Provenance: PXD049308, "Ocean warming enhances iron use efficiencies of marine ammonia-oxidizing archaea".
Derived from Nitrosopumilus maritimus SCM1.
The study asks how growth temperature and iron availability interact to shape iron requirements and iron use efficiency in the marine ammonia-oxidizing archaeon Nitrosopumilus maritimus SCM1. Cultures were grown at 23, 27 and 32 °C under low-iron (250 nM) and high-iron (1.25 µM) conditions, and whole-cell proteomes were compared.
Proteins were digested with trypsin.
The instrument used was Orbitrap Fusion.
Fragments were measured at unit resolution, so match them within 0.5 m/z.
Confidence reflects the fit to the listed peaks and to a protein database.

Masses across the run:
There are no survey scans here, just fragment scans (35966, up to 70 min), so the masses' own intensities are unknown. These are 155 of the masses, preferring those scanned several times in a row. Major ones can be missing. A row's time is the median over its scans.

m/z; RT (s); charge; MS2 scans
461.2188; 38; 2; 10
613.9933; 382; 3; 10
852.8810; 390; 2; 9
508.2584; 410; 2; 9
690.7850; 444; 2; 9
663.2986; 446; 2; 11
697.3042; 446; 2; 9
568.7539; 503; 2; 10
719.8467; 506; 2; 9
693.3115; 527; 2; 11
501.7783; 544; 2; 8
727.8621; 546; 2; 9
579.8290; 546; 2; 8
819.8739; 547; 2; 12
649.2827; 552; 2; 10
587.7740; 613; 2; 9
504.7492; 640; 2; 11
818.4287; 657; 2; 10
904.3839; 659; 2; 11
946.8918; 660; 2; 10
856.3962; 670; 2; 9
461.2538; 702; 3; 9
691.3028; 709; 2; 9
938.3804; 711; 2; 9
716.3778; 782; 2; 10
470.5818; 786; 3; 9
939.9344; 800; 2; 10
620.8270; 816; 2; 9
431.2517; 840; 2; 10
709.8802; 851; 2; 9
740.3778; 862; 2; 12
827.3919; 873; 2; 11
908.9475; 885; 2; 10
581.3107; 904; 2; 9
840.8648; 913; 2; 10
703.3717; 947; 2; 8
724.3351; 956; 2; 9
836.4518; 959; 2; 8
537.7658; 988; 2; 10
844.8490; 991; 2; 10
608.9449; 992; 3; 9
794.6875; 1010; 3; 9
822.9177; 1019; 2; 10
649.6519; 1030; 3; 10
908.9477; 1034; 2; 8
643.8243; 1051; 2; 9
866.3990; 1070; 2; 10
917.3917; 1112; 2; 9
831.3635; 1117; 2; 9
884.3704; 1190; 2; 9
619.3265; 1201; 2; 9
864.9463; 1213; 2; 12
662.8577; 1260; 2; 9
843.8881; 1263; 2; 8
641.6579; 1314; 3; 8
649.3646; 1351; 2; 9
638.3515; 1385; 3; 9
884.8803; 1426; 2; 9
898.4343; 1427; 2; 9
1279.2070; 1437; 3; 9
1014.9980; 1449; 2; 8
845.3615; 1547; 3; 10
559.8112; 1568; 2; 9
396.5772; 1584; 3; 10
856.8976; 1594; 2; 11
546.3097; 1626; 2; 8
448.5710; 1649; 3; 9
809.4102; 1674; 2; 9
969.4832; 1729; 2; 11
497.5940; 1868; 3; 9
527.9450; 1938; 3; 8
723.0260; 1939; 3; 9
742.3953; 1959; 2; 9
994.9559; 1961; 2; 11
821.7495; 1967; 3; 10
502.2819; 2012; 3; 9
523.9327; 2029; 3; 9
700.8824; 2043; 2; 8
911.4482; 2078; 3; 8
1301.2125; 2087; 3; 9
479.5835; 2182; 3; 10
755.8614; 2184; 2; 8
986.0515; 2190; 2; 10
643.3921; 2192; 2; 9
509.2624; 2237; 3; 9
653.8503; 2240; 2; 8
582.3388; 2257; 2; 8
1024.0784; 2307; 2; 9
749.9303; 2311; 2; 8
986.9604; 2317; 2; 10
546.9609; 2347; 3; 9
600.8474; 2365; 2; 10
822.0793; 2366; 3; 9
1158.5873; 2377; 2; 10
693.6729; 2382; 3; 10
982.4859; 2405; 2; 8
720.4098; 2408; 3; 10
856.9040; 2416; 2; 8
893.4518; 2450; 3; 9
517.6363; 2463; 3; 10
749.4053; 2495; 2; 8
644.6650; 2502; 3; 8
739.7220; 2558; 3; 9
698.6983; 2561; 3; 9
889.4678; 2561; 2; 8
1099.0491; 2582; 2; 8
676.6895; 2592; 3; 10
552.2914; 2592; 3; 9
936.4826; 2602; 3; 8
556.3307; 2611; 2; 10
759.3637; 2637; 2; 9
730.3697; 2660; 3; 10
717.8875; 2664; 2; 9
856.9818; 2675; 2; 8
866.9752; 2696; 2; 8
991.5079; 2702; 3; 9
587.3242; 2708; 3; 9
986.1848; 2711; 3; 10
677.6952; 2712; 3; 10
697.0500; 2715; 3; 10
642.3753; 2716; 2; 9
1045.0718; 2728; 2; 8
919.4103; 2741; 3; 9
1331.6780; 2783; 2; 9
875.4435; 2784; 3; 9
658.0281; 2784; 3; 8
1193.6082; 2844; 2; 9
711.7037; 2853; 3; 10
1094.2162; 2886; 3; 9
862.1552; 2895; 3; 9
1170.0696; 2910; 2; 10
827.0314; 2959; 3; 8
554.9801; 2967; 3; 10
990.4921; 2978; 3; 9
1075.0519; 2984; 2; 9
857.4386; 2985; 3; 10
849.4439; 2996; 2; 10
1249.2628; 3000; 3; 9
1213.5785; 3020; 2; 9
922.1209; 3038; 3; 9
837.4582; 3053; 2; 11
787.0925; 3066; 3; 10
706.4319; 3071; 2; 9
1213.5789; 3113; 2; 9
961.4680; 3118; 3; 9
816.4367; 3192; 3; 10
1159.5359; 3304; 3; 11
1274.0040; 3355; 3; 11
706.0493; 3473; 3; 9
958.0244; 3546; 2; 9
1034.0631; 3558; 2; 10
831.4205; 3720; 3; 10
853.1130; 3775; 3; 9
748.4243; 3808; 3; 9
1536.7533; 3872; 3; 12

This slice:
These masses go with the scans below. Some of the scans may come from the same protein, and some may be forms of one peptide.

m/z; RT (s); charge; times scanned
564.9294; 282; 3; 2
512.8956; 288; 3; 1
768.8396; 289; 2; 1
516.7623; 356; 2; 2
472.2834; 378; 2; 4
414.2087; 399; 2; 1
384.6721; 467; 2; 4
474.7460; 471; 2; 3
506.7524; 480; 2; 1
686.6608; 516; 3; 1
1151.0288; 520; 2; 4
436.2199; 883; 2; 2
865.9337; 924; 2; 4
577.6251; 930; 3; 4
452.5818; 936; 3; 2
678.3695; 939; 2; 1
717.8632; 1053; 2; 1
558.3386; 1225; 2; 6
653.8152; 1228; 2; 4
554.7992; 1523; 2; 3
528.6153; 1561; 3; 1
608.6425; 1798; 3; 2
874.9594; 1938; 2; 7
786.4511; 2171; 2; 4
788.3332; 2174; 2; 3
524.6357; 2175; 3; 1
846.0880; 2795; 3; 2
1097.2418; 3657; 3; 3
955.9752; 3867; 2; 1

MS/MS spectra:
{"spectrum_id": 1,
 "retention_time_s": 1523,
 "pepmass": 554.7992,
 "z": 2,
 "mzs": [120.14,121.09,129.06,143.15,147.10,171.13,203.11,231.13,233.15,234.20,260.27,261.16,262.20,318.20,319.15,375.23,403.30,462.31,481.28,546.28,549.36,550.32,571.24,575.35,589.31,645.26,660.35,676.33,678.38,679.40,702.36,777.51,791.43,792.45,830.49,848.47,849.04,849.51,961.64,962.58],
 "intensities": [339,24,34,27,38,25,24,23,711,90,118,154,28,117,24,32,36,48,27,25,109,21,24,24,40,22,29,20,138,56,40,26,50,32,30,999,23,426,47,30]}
Proposed peptide: FIGLESSDLK
Confidence: confident, 99%
From: Enolase (eno, A9A429)
Marked peaks: 129.06 (y1-H2O) | 147.10 (y1) | 233.15 (a2) | 260.27 (y2) | 261.16 (b2) | 318.20 (b3) | 375.23 (y3) | 403.30 (a4) | 462.31 (y4) | 481.28 (y9²⁺) | 549.36 (y5) | 550.32 (y5 13C) | 660.35 (y6-H2O) | 678.38 (y6) | 679.40 (y6 13C) | 791.43 (y7) | 792.45 (y7 13C) | 830.49 (y8-H2O) | 848.47 (y8) | 961.64 (y9) | 962.58 (b9)

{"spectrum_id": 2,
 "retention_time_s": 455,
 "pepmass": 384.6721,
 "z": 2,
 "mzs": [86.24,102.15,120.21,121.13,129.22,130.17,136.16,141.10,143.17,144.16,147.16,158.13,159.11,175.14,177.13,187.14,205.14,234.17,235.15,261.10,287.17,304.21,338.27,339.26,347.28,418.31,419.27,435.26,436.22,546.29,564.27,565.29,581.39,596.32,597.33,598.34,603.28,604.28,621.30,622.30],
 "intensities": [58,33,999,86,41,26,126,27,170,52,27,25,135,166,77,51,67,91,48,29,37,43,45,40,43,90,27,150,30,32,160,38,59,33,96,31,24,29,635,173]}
Proposed peptide: unknown

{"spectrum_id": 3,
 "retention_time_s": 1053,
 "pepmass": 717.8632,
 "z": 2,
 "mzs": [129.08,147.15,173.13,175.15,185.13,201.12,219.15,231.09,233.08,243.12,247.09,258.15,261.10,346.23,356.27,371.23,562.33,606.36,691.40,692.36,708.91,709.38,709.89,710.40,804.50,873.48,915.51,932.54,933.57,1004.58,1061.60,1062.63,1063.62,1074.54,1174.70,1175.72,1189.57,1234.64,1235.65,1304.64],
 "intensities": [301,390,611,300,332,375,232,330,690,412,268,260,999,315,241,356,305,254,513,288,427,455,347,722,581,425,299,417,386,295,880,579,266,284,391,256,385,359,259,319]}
Proposed peptide: EMIEQIETDAKK
Confidence: confident, 99%
From: Ribosomal protein L7Ae/L30e/S12e/Gadd45 (Nmar_0352, A9A464)
Marked peaks: 129.08 (y1-H2O) | 147.15 (y1) | 233.08 (a2) | 243.12 (b2-H2O) | 258.15 (y2-NH3) | 261.10 (b2) | 346.23 (a3 or y3) | 356.27 (b3-H2O) | 562.33 (y5) | 691.40 (y6) | 692.36 (y6 13C) | 708.91 (precursor-H2O²⁺) | 804.50 (y7) | 873.48 (b7) | 915.51 (y8-NH3) | 932.54 (y8) | 1061.60 (y9) | 1062.63 (y9 13C) | 1174.70 (y10) | 1175.72 (y10 13C)

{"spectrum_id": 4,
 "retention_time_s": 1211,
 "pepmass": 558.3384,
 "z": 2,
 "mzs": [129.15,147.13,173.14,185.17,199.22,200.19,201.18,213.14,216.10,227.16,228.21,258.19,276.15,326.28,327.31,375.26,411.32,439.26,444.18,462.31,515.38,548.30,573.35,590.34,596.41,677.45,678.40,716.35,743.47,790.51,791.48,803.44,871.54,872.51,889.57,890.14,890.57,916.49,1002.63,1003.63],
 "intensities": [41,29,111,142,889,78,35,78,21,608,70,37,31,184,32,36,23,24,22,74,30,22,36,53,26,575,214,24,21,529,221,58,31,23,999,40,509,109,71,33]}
Proposed peptide: LIVLSQSVEK
Confidence: confident, 99%
From: Ribosomal protein L7Ae/L30e/S12e/Gadd45 (Nmar_0352, A9A464)
Marked peaks: 129.15 (y1-H2O) | 147.13 (y1) | 199.22 (a2) | 227.16 (b2) | 258.19 (y2-H2O) | 276.15 (y2) | 326.28 (b3) | 375.26 (y3) | 411.32 (a4) | 439.26 (b4) | 462.31 (y4) | 573.35 (y5-NH3) | 590.34 (y5) | 677.45 (y6) | 678.40 (y6 13C) | 790.51 (y7) | 791.48 (y7 13C) | 871.54 (y8-H2O) | 889.57 (y8) | 1002.63 (y9) | 1003.63 (y9 13C)

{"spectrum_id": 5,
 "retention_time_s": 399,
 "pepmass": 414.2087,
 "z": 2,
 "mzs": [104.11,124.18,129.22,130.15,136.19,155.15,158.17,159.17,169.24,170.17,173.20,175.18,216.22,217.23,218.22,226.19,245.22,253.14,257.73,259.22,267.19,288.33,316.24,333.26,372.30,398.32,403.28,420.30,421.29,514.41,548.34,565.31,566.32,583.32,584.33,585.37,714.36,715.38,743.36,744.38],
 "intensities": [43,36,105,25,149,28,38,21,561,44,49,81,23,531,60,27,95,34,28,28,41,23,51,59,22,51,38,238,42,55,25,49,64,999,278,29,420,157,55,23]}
Proposed peptide: IMYSGTR
Confidence: confident, 99%
From: Large ribosomal subunit protein uL13 (rpl13, A9A5C3)
Marked peaks: 104.11 (imm. M) | 136.19 (imm. Y) | 158.17 (y1-NH3) | 175.18 (y1) | 217.23 (a2) | 245.22 (b2) | 259.22 (y2-NH3) | 316.24 (y3-NH3) | 333.26 (y3) | 403.28 (y4-NH3) | 420.30 (y4) | 421.29 (y4 13C) | 565.31 (y5-H2O) | 566.32 (y5-NH3) | 583.32 (y5) | 584.33 (y5 13C) | 714.36 (y6) | 715.38 (y6 13C)

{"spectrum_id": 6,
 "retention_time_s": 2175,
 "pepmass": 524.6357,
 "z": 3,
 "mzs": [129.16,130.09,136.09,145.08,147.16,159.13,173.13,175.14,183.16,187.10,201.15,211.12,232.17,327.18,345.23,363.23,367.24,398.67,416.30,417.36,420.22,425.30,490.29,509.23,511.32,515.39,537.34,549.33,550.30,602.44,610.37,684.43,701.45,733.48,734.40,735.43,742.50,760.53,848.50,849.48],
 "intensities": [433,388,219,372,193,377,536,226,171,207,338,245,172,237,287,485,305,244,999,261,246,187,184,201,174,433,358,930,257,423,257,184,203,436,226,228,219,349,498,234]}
Proposed peptide: IPLVNFQGTSVALGR
Confidence: confident, 99%
From: Ribosomal protein L7Ae/L30e/S12e/Gadd45 (Nmar_0352, A9A464)
Marked peaks: 173.13 (y3²⁺) | 175.14 (y1) | 183.16 (a2) | 211.12 (b2) | 232.17 (y2) | 327.18 (y3-H2O) | 345.23 (y3) | 416.30 (y4) | 417.36 (y4 13C) | 515.39 (y5) | 537.34 (b5) | 602.44 (y6) | 684.43 (b6) | 742.50 (y8-H2O) | 760.53 (y8)

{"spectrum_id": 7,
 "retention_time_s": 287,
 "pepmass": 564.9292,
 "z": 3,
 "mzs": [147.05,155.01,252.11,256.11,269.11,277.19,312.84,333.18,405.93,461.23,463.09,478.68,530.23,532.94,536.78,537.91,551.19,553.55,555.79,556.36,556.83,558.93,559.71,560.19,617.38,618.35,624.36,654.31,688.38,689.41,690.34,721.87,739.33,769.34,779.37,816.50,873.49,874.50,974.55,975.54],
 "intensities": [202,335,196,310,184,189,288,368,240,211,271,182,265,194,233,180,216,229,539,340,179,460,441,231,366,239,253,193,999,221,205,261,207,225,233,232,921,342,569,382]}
Proposed peptide: HNDTGEDNADAHLKR
Confidence: confident, 99%
From: Secondary thiamine-phosphate synthase enzyme (Nmar_0111, A9A150)
Marked peaks: 252.11 (b2) | 277.19 (y4²⁺) | 312.84 (y5²⁺) | 405.93 (y7²⁺) | 463.09 (y8²⁺) | 553.55 (y4) | 558.93 (precursor-H2O³⁺) | 624.36 (y5) | 654.31 (b6) | 739.33 (y6) | 769.34 (b7)

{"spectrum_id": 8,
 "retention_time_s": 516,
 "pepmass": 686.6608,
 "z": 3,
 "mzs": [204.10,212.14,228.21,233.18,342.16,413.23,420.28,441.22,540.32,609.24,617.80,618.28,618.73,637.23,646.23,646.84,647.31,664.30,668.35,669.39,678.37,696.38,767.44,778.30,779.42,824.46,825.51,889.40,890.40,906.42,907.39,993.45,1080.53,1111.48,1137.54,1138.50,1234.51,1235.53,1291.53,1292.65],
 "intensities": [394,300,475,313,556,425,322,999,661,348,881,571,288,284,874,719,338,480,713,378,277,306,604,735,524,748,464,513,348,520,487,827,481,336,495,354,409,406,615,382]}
Proposed peptide: VKPEDVVGPGSSQNEDSEGK
Confidence: confident, 99%
From: Uncharacterized protein (Nmar_0712, A9A4B9)
Marked peaks: 204.10 (y2) | 228.21 (b2) | 420.28 (y4) | 617.80 (y12²⁺) | 637.23 (y13-H2O²⁺) | 646.23 (y13²⁺) | 664.30 (y6) | 668.35 (b6) | 669.39 (b6 13C) | 767.44 (b7) | 778.30 (y7) | 824.46 (b8) | 825.51 (b8 13C) | 906.42 (y8) | 993.45 (y9) | 1080.53 (y10) | 1137.54 (y11) | 1138.50 (y11 13C) | 1234.51 (y12) | 1291.53 (y13) | 1292.65 (y13 13C)

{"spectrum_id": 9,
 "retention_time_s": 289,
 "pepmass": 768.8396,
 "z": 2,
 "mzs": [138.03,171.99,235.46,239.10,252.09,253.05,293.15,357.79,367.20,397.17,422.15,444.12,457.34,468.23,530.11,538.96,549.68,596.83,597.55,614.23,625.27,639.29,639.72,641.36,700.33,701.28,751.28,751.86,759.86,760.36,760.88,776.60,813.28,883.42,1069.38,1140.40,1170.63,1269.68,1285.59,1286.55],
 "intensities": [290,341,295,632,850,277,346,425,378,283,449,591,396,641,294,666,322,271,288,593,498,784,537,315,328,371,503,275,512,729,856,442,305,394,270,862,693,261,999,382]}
Proposed peptide: HNDTGEDNADAHLK
Confidence: confident, 99%
From: Secondary thiamine-phosphate synthase enzyme (Nmar_0111, A9A150)
Marked peaks: 252.09 (b2) | 367.20 (b3) | 397.17 (y3) | 468.23 (b4 or y4) | 639.29 (b12²⁺) | 700.33 (y13²⁺) | 751.28 (b7-H2O) | 759.86 (precursor-H2O²⁺) | 883.42 (y8) | 1069.38 (b10) | 1140.40 (b11) | 1170.63 (y11) | 1285.59 (y12) | 1286.55 (y12 13C)

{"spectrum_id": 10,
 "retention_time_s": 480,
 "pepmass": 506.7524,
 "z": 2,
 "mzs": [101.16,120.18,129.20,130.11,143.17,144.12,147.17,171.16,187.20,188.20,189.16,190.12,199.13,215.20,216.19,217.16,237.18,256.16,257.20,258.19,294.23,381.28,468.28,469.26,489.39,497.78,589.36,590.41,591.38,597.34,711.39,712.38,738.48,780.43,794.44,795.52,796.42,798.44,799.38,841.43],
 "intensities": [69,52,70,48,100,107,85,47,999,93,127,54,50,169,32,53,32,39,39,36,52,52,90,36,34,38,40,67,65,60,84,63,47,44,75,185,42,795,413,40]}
Proposed peptide: TLSNESSFK
Confidence: confident, 99%
From: Enolase (eno, A9A429)
Marked peaks: 120.18 (imm. F) | 129.20 (y1-H2O) | 147.17 (y1) | 187.20 (a2) | 215.20 (b2) | 294.23 (y2) | 381.28 (y3) | 468.28 (y4) | 469.26 (y4 13C) | 497.78 (precursor-H2O²⁺) | 597.34 (y5) | 711.39 (y6) | 780.43 (y7-H2O) | 798.44 (y7) | 799.38 (y7 13C)

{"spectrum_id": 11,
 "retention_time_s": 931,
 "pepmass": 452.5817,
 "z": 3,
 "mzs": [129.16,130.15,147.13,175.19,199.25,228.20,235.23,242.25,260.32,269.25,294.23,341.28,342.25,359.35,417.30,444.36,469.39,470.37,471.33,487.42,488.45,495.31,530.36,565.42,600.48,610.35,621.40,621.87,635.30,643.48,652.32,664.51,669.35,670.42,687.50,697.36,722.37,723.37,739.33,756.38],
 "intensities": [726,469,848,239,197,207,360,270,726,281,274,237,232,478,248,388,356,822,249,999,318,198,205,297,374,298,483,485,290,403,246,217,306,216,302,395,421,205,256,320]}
Proposed peptide: NGRPEDSLQVLK
Confidence: confident, 99%
From: Enolase (eno, A9A429)
Marked peaks: 129.16 (y1-H2O) | 147.13 (y1) | 242.25 (y2-H2O) | 260.32 (y2) | 341.28 (y3-H2O) | 359.35 (y3) | 469.39 (y4-H2O) | 487.42 (y4) | 488.45 (y4 13C) | 600.48 (y5) | 621.40 (y11²⁺) | 652.32 (b6-NH3) | 669.35 (b6) | 687.50 (y6) | 739.33 (b7-NH3) | 756.38 (b7)

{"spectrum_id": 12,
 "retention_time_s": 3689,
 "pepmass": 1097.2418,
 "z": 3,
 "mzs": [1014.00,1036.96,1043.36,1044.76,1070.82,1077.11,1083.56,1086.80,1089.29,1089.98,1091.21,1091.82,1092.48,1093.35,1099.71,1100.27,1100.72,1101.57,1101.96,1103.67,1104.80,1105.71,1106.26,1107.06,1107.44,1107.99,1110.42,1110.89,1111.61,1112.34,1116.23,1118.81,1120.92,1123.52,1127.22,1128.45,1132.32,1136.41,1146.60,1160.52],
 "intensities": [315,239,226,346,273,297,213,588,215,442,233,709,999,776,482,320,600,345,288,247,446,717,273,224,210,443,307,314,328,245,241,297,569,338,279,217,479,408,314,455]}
Proposed peptide: FPFPLGNILGGGAHAGPGTPDIQEILIC[+57.0215]ATGAK
Confidence: tentative, 60%
From: Enolase (eno, A9A429), if the peptide is right
Marked peaks: 1089.29 (y22²⁺)

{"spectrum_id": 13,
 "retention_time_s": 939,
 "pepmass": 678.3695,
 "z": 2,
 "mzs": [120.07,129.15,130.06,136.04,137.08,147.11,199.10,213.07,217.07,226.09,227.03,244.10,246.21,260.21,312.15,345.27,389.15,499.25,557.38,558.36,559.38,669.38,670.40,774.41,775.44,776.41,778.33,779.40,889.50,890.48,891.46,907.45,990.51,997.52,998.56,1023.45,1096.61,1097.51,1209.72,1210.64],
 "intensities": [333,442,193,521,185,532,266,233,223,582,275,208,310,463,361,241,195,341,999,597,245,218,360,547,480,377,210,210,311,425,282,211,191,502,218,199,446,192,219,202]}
Proposed peptide: NGRPEDSLQVLK
Confidence: fairly confident, 90%
From: Enolase (eno, A9A429)
Marked peaks: 129.15 (y1-H2O) | 147.11 (y1) | 260.21 (y2) | 499.25 (b9²⁺) | 997.52 (b9) | 998.56 (b9 13C) | 1096.61 (b10) | 1097.51 (b10 13C) | 1209.72 (b11) | 1210.64 (b11 13C)

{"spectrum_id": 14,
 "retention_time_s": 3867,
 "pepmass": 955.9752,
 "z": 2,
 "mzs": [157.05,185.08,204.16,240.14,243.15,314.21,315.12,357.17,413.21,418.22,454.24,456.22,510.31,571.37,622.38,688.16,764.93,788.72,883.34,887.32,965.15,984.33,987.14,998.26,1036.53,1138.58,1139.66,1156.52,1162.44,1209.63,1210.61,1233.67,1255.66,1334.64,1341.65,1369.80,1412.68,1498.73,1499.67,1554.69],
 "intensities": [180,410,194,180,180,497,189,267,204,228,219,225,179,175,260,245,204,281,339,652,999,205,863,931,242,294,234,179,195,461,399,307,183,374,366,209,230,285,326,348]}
Proposed peptide: ALEVSAMAC[+57.0215]ENLGFTLGK
Confidence: confident, 99%
From: Enolase (eno, A9A429)
Marked peaks: 157.05 (a2) | 185.08 (b2) | 204.16 (y2) | 314.21 (b3) | 413.21 (b4) | 418.22 (y4) | 571.37 (b6) | 622.38 (y6) | 1138.58 (y10) | 1139.66 (y10 13C) | 1209.63 (y11) | 1210.61 (y11 13C) | 1498.73 (y14) | 1499.67 (y14 13C)

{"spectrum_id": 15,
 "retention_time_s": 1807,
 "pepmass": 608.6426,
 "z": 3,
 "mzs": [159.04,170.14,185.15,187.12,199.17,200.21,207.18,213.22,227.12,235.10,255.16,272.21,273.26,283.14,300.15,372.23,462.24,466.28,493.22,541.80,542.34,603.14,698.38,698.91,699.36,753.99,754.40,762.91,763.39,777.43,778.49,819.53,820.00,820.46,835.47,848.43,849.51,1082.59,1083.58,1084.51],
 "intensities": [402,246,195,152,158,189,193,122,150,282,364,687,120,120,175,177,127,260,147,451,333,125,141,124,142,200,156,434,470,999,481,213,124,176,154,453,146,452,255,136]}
Proposed peptide: WLEELAPHAPVDQYR
Confidence: confident, 99%
From: Secondary thiamine-phosphate synthase enzyme (Nmar_0111, A9A150)
Marked peaks: 159.04 (imm. W) | 272.21 (a2) | 300.15 (b2) | 466.28 (y3) | 493.22 (y8²⁺) | 541.80 (y9²⁺) | 698.38 (y12²⁺) | 753.99 (y13-H2O²⁺) | 762.91 (y13²⁺) | 777.43 (y6) | 778.49 (y6 13C) | 819.53 (y14²⁺) | 848.43 (y7) | 849.51 (y7 13C) | 1082.59 (y9) | 1083.58 (y9 13C)

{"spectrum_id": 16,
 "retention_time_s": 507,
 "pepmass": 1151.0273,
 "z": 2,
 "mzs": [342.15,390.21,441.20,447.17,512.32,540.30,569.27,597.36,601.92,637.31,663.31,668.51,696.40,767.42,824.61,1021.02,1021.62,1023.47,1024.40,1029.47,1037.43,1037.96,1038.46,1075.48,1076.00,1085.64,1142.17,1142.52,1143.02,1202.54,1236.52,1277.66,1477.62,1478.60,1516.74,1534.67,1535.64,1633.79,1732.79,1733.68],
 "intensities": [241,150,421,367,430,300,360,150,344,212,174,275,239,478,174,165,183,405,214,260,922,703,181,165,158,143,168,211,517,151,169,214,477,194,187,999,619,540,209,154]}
Relative to scan 8, the neutral mass is about 243.08 Da heavier. The peaks in common include scan 8's b6, b7 and b8. Moved by the same mass: that scan's y2 to 447.17 (y4 here), y4 to 663.31 (y6 here), y7 to 1021.62 (y9 here), y9 to 1236.52 (y11 here), y12 to 1477.62 (y14 here).
Proposed peptide: VKPEDVVGPGSSQNEDSEGKQD
Confidence: fairly confident, 90%
From: Uncharacterized protein (Nmar_0712, A9A4B9)
Marked peaks: 390.21 (y3) | 447.17 (y4) | 569.27 (b5) | 663.31 (y6) | 668.51 (b6) | 767.42 (b7) | 824.61 (b8) | 1021.62 (y9) | 1037.43 (y20²⁺) | 1142.17 (precursor-H2O²⁺) | 1236.52 (y11) | 1477.62 (y14) | 1478.60 (y14 13C) | 1534.67 (y15) | 1535.64 (y15 13C) | 1633.79 (y16) | 1732.79 (y17) | 1733.68 (y17 13C)

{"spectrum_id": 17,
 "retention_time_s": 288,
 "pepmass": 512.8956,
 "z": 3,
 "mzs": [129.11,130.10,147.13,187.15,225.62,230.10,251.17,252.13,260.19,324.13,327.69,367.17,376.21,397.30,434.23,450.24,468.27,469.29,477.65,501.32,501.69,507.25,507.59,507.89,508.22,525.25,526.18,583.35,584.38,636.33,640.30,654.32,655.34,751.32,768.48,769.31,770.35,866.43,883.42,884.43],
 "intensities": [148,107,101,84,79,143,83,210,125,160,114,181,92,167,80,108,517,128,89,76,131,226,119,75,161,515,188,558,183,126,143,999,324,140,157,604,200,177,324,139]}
Same neutral mass as scan 9, in a different charge state and at about the same time. Shared peaks include scan 9's b2, b3, y3 and y8.
Proposed peptide: HNDTGEDNADAHLK
Confidence: confident, 99%
From: Secondary thiamine-phosphate synthase enzyme (Nmar_0111, A9A150)
Marked peaks: 129.11 (y1-H2O) | 147.13 (y1) | 252.13 (b2) | 260.19 (y2) | 327.69 (b6²⁺ or y6²⁺) | 367.17 (b3) | 397.30 (y3) | 450.24 (b4-H2O or y4-H2O) | 468.27 (y4 or b4) | 477.65 (b9²⁺) | 525.25 (b5) | 526.18 (b5 13C) | 583.35 (y5) | 584.38 (y5 13C) | 636.33 (y6-H2O or b6-H2O) | 654.32 (b6 or y6) | 768.48 (y7) | 769.31 (b7) | 770.35 (b7 13C) | 866.43 (y8-NH3) | 883.42 (y8) | 884.43 (y8 13C)

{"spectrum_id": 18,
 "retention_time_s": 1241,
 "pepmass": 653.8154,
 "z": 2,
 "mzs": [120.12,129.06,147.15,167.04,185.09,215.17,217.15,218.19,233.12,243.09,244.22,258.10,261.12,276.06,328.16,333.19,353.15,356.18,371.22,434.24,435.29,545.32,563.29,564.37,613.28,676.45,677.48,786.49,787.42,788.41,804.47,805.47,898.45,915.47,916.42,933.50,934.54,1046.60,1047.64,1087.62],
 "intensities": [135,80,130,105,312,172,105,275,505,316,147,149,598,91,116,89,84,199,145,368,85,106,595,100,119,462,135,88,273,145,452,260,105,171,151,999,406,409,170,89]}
Against scan 3, the neutral mass is about 128.10 Da lighter. The peaks in common include scan 3's b2 and y1. Shifted by that mass: scan 3's y5 to 434.24 (y4 here), y6 to 563.29 (y5 here), y7 to 676.45 (y6 here), y8 to 804.47 (y7 here), y9 to 933.50 (y8 here).
Proposed peptide: EMIEQIETDAK
Confidence: confident, 99%
From: Ribosomal protein L7Ae/L30e/S12e/Gadd45 (Nmar_0352, A9A464)
Marked peaks: 129.06 (y1-H2O) | 147.15 (y1) | 218.19 (y2) | 233.12 (a2) | 243.09 (b2-H2O) | 261.12 (b2) | 333.19 (y3) | 356.18 (b3-H2O) | 434.24 (y4) | 435.29 (y4 13C) | 545.32 (y5-H2O) | 563.29 (y5) | 564.37 (y5 13C) | 613.28 (b5-H2O) | 676.45 (y6) | 677.48 (y6 13C) | 786.49 (y7-H2O) | 787.42 (y7-NH3) | 788.41 (y7-NH3 13C) | 804.47 (y7) | 805.47 (y7 13C) | 915.47 (y8-H2O) | 933.50 (y8) | 934.54 (y8 13C) | 1046.60 (y9) | 1047.64 (y9 13C)

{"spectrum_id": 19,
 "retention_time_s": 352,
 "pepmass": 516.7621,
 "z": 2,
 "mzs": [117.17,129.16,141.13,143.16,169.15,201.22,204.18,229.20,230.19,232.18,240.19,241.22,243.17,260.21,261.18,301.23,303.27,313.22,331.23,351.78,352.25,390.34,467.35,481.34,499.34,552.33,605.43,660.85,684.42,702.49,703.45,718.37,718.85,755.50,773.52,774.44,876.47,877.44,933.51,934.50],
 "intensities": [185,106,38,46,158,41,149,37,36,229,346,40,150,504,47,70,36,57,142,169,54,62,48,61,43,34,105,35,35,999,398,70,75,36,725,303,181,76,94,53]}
Proposed peptide: VC[+57.0215]APSGASVGK
Confidence: confident, 99%
From: Enolase (eno, A9A429)
Marked peaks: 129.16 (y1-H2O) | 204.18 (y2) | 232.18 (a2) | 243.17 (b2-NH3) | 260.21 (b2) | 313.22 (b3-H2O) | 331.23 (b3) | 351.78 (y8²⁺) | 390.34 (y4) | 467.35 (y10²⁺) | 605.43 (y7) | 684.42 (y8-H2O) | 702.49 (y8) | 703.45 (y8 13C) | 755.50 (y9-H2O) | 773.52 (y9) | 774.44 (y9 13C) | 933.51 (y10) | 934.50 (y10 13C)

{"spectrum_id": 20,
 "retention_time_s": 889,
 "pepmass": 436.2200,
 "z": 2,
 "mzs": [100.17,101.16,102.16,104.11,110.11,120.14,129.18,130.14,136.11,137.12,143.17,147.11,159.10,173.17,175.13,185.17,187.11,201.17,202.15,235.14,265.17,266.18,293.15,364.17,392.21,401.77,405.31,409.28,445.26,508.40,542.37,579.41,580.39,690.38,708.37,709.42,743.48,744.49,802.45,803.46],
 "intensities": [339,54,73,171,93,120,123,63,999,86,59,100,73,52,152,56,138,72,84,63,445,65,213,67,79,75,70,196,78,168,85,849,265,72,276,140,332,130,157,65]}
Proposed peptide: YEAVSFR
Confidence: confident, 99%
From: Enolase (eno, A9A429)
Marked peaks: 120.14 (imm. F) | 175.13 (y1) | 265.17 (a2) | 293.15 (b2) | 364.17 (b3) | 392.21 (y3-NH3) | 409.28 (y3) | 445.26 (b4-H2O) | 508.40 (y4) | 579.41 (y5) | 580.39 (y5 13C) | 690.38 (y6-H2O) | 708.37 (y6) | 709.42 (y6 13C)

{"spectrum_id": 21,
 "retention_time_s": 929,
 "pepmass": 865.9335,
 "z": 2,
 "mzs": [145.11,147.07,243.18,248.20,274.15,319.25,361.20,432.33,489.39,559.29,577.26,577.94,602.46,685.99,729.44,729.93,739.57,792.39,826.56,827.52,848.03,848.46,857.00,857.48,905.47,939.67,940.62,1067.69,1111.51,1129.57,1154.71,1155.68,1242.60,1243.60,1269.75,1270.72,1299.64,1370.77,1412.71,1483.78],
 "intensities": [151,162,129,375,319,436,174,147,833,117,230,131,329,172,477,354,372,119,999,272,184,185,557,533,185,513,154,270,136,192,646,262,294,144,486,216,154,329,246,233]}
Proposed peptide: SGESTDSQISHIGLATK
Confidence: confident, 99%
From: Enolase (eno, A9A429)
Marked peaks: 145.11 (b2) | 147.07 (y1) | 248.20 (y2) | 274.15 (b3) | 319.25 (y3) | 361.20 (b4) | 432.33 (y4) | 489.39 (y5) | 559.29 (b6-H2O) | 577.26 (b6) | 577.94 (y11²⁺) | 602.46 (y6) | 685.99 (y13²⁺) | 729.44 (y14²⁺) | 739.57 (y7) | 792.39 (b8) | 826.56 (y8) | 827.52 (y8 13C) | 857.00 (precursor-H2O²⁺) | 905.47 (b9) | 939.67 (y9) | 940.62 (y9 13C) | 1067.69 (y10) | 1111.51 (b11-H2O) | 1129.57 (b11) | 1154.71 (y11) | 1155.68 (y11 13C) | 1242.60 (b12) | 1243.60 (b12 13C) | 1269.75 (y12) | 1270.72 (y12 13C) | 1299.64 (b13) | 1370.77 (y13) | 1412.71 (b14) | 1483.78 (b15)

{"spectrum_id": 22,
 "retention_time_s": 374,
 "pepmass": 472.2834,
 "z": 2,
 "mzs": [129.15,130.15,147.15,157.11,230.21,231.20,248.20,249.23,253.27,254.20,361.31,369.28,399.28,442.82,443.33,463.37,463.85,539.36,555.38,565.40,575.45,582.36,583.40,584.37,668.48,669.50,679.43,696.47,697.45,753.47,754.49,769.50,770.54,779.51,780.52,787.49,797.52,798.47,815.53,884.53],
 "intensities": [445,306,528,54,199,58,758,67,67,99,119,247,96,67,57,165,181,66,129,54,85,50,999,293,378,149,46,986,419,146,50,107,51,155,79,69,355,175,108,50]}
Proposed peptide: RPDTIITK
Confidence: confident, 99%
From: Large ribosomal subunit protein uL13 (rpl13, A9A5C3)
Marked peaks: 129.15 (a1) | 147.15 (y1) | 230.21 (y2-H2O) | 248.20 (y2) | 254.20 (b2) | 361.31 (y3) | 369.28 (b3) | 399.28 (b7²⁺) | 463.37 (precursor-H2O²⁺) | 555.38 (a5) | 565.40 (b5-H2O) | 575.45 (y5) | 583.40 (b5) | 584.37 (b5 13C) | 679.43 (b6-NH3) | 696.47 (b6) | 697.45 (b6 13C) | 769.50 (y7-H2O or a7) | 779.51 (b7-H2O) | 787.49 (y7) | 797.52 (b7) | 798.47 (b7 13C)

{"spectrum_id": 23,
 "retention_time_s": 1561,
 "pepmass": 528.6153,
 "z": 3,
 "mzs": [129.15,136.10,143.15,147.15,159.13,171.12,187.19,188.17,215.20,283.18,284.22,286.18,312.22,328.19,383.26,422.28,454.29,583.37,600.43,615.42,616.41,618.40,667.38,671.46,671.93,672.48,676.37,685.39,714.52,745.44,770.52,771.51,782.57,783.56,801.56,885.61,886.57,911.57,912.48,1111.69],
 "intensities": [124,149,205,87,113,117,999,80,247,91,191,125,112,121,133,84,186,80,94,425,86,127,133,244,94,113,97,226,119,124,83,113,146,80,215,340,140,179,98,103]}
Proposed peptide: TIEESIETNLAVHK
Confidence: confident, 99%
From: Enolase (eno, A9A429)
Marked peaks: 129.15 (y1-H2O) | 147.15 (y1) | 187.19 (a2) | 215.20 (b2) | 284.22 (y2) | 383.26 (y3) | 454.29 (y4) | 676.37 (y12-H2O²⁺) | 685.39 (y12²⁺) | 782.57 (y7) | 783.56 (y7 13C) | 911.57 (y8) | 912.48 (y8 13C) | 1111.69 (y10)

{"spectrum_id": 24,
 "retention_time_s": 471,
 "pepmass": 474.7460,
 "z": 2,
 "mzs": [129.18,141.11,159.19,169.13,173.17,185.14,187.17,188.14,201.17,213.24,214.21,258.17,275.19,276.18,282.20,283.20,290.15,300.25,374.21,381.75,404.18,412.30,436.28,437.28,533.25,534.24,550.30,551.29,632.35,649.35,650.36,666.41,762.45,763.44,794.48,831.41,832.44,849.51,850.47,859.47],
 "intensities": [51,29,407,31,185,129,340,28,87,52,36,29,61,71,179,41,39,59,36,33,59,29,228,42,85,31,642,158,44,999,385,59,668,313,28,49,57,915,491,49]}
Proposed peptide: VSIVNC[+57.0215]EK
Confidence: confident, 99%
From: Large ribosomal subunit protein uL13 (rpl13, A9A5C3)
Marked peaks: 129.18 (y1-H2O) | 159.19 (a2) | 169.13 (b2-H2O) | 187.17 (b2) | 258.17 (y2-H2O) | 276.18 (y2) | 282.20 (b3-H2O) | 300.25 (b3) | 381.75 (y6²⁺) | 436.28 (y3) | 437.28 (y3 13C) | 533.25 (y4-NH3) | 534.24 (y4-NH3 13C) | 550.30 (y4) | 551.29 (y4 13C) | 632.35 (y5-NH3) | 649.35 (y5) | 650.36 (y5 13C) | 762.45 (y6) | 763.44 (y6 13C) | 831.41 (y7-H2O) | 832.44 (y7-NH3) | 849.51 (y7) | 850.47 (y7 13C)

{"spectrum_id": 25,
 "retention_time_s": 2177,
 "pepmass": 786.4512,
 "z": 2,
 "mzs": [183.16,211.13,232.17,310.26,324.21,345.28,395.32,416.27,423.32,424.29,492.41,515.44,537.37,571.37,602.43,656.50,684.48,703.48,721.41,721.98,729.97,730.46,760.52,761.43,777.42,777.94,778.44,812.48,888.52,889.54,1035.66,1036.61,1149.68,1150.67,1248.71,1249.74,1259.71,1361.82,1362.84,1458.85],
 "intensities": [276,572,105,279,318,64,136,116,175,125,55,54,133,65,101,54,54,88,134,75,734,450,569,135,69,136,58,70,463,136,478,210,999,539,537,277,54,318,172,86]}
The same neutral mass as scan 6, at another charge and at about the same time. The peaks in common include scan 6's b5, b6, y2, y3, y4, y5, y6 and y8.
Proposed peptide: IPLVNFQGTSVALGR
Confidence: confident, 99%
From: Ribosomal protein L7Ae/L30e/S12e/Gadd45 (Nmar_0352, A9A464)
Marked peaks: 183.16 (a2) | 211.13 (b2) | 232.17 (y2) | 324.21 (b3) | 345.28 (y3) | 395.32 (a4) | 416.27 (y4) | 423.32 (b4) | 515.44 (y5) | 537.37 (b5) | 602.43 (y6) | 656.50 (a6) | 684.48 (b6) | 703.48 (y7) | 729.97 (y14²⁺) | 760.52 (y8) | 761.43 (y8 13C) | 777.42 (precursor-H2O²⁺) | 812.48 (b7) | 888.52 (y9) | 889.54 (y9 13C) | 1035.66 (y10) | 1036.61 (y10 13C) | 1149.68 (y11) | 1150.67 (y11 13C) | 1248.71 (y12) | 1249.74 (y12 13C) | 1361.82 (y13) | 1362.84 (y13 13C) | 1458.85 (y14)

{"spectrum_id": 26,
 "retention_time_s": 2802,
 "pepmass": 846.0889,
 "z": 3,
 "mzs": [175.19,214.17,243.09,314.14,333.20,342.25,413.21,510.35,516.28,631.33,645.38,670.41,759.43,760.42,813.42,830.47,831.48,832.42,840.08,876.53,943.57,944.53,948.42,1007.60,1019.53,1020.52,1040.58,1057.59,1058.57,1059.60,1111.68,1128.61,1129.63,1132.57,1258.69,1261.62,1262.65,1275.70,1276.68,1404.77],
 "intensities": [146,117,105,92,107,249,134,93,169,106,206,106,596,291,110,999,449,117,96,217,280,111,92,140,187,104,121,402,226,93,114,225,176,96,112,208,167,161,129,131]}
Proposed peptide: VNQAGSLYDALEFANLANENNIR
Confidence: confident, 99%
From: Enolase (eno, A9A429)
Marked peaks: 175.19 (y1) | 214.17 (b2) | 314.14 (a3) | 342.25 (b3) | 413.21 (b4) | 510.35 (b10²⁺) | 516.28 (y4) | 631.33 (b12²⁺) | 645.38 (y5) | 670.41 (b7) | 759.43 (y6) | 760.42 (y6 13C) | 813.42 (y7-NH3) | 830.47 (y7) | 831.48 (y7 13C) | 943.57 (y8) | 944.53 (y8 13C) | 948.42 (b9) | 1019.53 (b10) | 1020.52 (b10 13C) | 1040.58 (y9-NH3) | 1057.59 (y9) | 1058.57 (y9 13C) | 1111.68 (y10-NH3) | 1128.61 (y10) | 1129.63 (y10 13C) | 1132.57 (b11) | 1258.69 (y11-NH3) | 1261.62 (b12) | 1262.65 (b12 13C) | 1275.70 (y11) | 1276.68 (y11 13C) | 1404.77 (y12)

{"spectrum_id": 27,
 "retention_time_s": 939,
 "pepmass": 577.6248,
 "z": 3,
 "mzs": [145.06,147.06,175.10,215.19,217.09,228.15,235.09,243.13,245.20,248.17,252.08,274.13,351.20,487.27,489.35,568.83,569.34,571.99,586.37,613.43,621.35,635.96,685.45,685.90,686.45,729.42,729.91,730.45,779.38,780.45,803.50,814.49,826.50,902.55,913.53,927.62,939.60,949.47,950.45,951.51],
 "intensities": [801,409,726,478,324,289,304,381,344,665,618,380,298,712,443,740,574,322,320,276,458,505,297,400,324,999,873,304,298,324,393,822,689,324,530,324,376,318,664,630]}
The same neutral mass as scan 21, at another charge and at about the same time. The peaks in common include scan 21's b3, y1, y2, y5, y8, y9, y13²⁺ and y14²⁺.
Proposed peptide: SGESTDSQISHIGLATK
Confidence: confident, 99%
From: Enolase (eno, A9A429)
Marked peaks: 145.06 (b2) | 147.06 (y1) | 248.17 (y2) | 274.13 (b3) | 489.35 (y5) | 571.99 (precursor-H2O³⁺) | 685.90 (y13²⁺) | 729.42 (y14²⁺) | 826.50 (y8) | 939.60 (y9)

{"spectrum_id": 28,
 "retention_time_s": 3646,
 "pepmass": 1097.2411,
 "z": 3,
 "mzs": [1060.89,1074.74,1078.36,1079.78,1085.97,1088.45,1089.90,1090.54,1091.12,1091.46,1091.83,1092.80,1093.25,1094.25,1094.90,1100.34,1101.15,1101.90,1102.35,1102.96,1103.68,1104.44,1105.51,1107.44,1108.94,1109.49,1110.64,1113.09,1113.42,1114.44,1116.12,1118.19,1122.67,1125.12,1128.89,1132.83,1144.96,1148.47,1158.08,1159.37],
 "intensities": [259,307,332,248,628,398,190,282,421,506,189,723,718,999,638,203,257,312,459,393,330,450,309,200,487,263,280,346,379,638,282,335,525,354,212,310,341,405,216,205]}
Proposed peptide: FPFPLGNILGGGAHAGPGTPDIQEILIC[+57.0215]ATGAK
Confidence: tentative, 60%
From: Enolase (eno, A9A429), if the peptide is right
Marked peaks: 1060.89 (y21²⁺) | 1091.46 (precursor-H2O³⁺)

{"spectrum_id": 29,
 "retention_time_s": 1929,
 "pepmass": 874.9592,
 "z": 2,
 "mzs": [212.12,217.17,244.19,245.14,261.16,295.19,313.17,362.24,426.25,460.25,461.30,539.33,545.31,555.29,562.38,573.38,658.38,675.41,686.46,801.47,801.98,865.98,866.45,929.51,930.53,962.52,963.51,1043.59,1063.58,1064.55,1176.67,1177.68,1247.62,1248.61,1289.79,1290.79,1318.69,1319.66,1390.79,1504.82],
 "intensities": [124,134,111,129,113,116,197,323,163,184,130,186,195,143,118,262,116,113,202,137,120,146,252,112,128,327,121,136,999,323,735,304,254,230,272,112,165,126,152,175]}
Proposed peptide: FPNTLITGDDLTVTNK
Confidence: confident, 99%
From: Enolase (eno, A9A429)
Marked peaks: 217.17 (a2) | 244.19 (y2-NH3) | 245.14 (b2) | 261.16 (y2) | 362.24 (y3) | 460.25 (b4) | 461.30 (y4) | 545.31 (a5 or y5-NH3) | 555.29 (b5-H2O) | 562.38 (y5) | 573.38 (b5) | 658.38 (y6-NH3 or a6) | 675.41 (y6) | 686.46 (b6) | 801.47 (y15²⁺) | 865.98 (precursor-H2O²⁺) | 962.52 (y9) | 963.51 (y9 13C) | 1063.58 (y10) | 1064.55 (y10 13C) | 1176.67 (y11) | 1177.68 (y11 13C) | 1289.79 (y12) | 1290.79 (y12 13C) | 1390.79 (y13) | 1504.82 (y14)

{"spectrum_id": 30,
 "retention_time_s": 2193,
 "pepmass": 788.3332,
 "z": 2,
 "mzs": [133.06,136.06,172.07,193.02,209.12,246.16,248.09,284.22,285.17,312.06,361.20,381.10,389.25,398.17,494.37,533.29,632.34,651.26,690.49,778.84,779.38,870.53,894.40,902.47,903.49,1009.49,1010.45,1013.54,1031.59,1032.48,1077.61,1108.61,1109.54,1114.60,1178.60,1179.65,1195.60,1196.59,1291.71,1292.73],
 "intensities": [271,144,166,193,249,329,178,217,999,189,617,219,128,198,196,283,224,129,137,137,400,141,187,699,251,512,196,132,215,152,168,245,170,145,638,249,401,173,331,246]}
Proposed peptide: GYC[+57.0215]SVDDFVGDWR
Confidence: confident, 99%
From: Uncharacterized protein (Nmar_1550, A9A5W8)
Marked peaks: 136.06 (imm. Y) | 193.02 (a2) | 361.20 (y2) | 381.10 (b3) | 533.29 (y4) | 632.34 (y5) | 894.40 (y7) | 1009.49 (y8) | 1010.45 (y8 13C) | 1108.61 (y9) | 1109.54 (y9 13C) | 1195.60 (y10) | 1196.59 (y10 13C)

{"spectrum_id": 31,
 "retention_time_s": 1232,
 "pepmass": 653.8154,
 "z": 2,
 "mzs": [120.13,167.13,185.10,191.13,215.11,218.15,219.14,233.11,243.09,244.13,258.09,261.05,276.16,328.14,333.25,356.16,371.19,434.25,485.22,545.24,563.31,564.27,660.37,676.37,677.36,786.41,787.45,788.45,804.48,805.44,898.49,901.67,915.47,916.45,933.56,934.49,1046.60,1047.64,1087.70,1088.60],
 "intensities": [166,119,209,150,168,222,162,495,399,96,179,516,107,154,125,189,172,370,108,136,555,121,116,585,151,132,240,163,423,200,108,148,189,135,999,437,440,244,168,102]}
The same precursor as scan 18 and at about the same time. Shared peaks include that scan's y2, y3, y4, y5, y6, y7, y8 and y9.
Proposed peptide: EMIEQIETDAK
Confidence: confident, 99%
From: Ribosomal protein L7Ae/L30e/S12e/Gadd45 (Nmar_0352, A9A464)
Marked peaks: 218.15 (y2) | 233.11 (a2) | 243.09 (b2-H2O) | 261.05 (b2) | 333.25 (y3) | 356.16 (b3-H2O) | 434.25 (y4) | 485.22 (b4-H2O) | 545.24 (y5-H2O) | 563.31 (y5) | 564.27 (y5 13C) | 676.37 (y6) | 677.36 (y6 13C) | 786.41 (y7-H2O) | 787.45 (y7-NH3) | 804.48 (y7) | 805.44 (y7 13C) | 915.47 (y8-H2O) | 933.56 (y8) | 934.49 (y8 13C) | 1046.60 (y9) | 1047.64 (y9 13C)

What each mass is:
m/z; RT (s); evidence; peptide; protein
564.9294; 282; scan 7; HNDTGEDNADAHLKR; Secondary thiamine-phosphate synthase enzyme (A9A150)
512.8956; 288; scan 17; HNDTGEDNADAHLK; Secondary thiamine-phosphate synthase enzyme (A9A150)
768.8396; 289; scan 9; HNDTGEDNADAHLK; Secondary thiamine-phosphate synthase enzyme (A9A150)
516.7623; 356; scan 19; VC[+57.0215]APSGASVGK; eno
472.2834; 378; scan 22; RPDTIITK; rpl13
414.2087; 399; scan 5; IMYSGTR; rpl13
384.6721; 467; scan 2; unlabelled; -
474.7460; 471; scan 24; VSIVNC[+57.0215]EK; rpl13
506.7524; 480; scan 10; TLSNESSFK; eno
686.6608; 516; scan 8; VKPEDVVGPGSSQNEDSEGK; Uncharacterized protein (A9A4B9)
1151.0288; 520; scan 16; VKPEDVVGPGSSQNEDSEGKQD; Uncharacterized protein (A9A4B9)
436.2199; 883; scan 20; YEAVSFR; eno
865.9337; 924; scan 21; SGESTDSQISHIGLATK; eno
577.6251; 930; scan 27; SGESTDSQISHIGLATK; eno
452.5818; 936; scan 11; NGRPEDSLQVLK; eno
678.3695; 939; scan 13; NGRPEDSLQVLK; eno
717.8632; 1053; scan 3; EMIEQIETDAKK; Ribosomal protein L7Ae/L30e/S12e/Gadd45 (A9A464)
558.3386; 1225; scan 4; LIVLSQSVEK; Ribosomal protein L7Ae/L30e/S12e/Gadd45 (A9A464)
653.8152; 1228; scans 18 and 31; EMIEQIETDAK; Ribosomal protein L7Ae/L30e/S12e/Gadd45 (A9A464)
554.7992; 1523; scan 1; FIGLESSDLK; eno
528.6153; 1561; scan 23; TIEESIETNLAVHK; eno
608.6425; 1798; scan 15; WLEELAPHAPVDQYR; Secondary thiamine-phosphate synthase enzyme (A9A150)
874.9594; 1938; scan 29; FPNTLITGDDLTVTNK; eno
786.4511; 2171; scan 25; IPLVNFQGTSVALGR; Ribosomal protein L7Ae/L30e/S12e/Gadd45 (A9A464)
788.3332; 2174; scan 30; GYC[+57.0215]SVDDFVGDWR; Uncharacterized protein (A9A5W8)
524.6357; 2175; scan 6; IPLVNFQGTSVALGR; Ribosomal protein L7Ae/L30e/S12e/Gadd45 (A9A464)
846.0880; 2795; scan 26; VNQAGSLYDALEFANLANENNIR; eno
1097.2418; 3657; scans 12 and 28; FPFPLGNILGGGAHAGPGTPDIQEILIC[+57.0215]ATGAK (uncertain); eno, if the peptide is right
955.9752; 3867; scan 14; ALEVSAMAC[+57.0215]ENLGFTLGK; eno

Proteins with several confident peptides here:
- Scans 1, 10, 11, 13, 14, 19, 20, 21, 23, 26, 27 and 29: 10 peptides of Enolase (eno, A9A429). These scans cover residues 35-64, 70-79, 124-132, 166-179, 211-228, 298-313, 332-354 and 361-377 of its 412 residues. Scans 12 and 28 may belong here too.
- Scans 3, 4, 6, 18, 25 and 31: 4 peptides of Ribosomal protein L7Ae/L30e/S12e/Gadd45 (Nmar_0352, A9A464). These scans cover residues 34-55 and 58-72 of its 107 residues.
- Scans 5, 22 and 24: 3 peptides of Large ribosomal subunit protein uL13 (rpl13, A9A5C3). These scans cover residues 40-54 and 82-89 of its 154 residues.
- Scans 7, 9, 15 and 17: 3 peptides of Secondary thiamine-phosphate synthase enzyme (Nmar_0111, A9A150). These scans cover residues 77-106 of its 150 residues.
- Scans 8 and 16: 2 peptides of Uncharacterized protein (Nmar_0712, A9A4B9). These scans cover residues 92-113 of its 113 residues.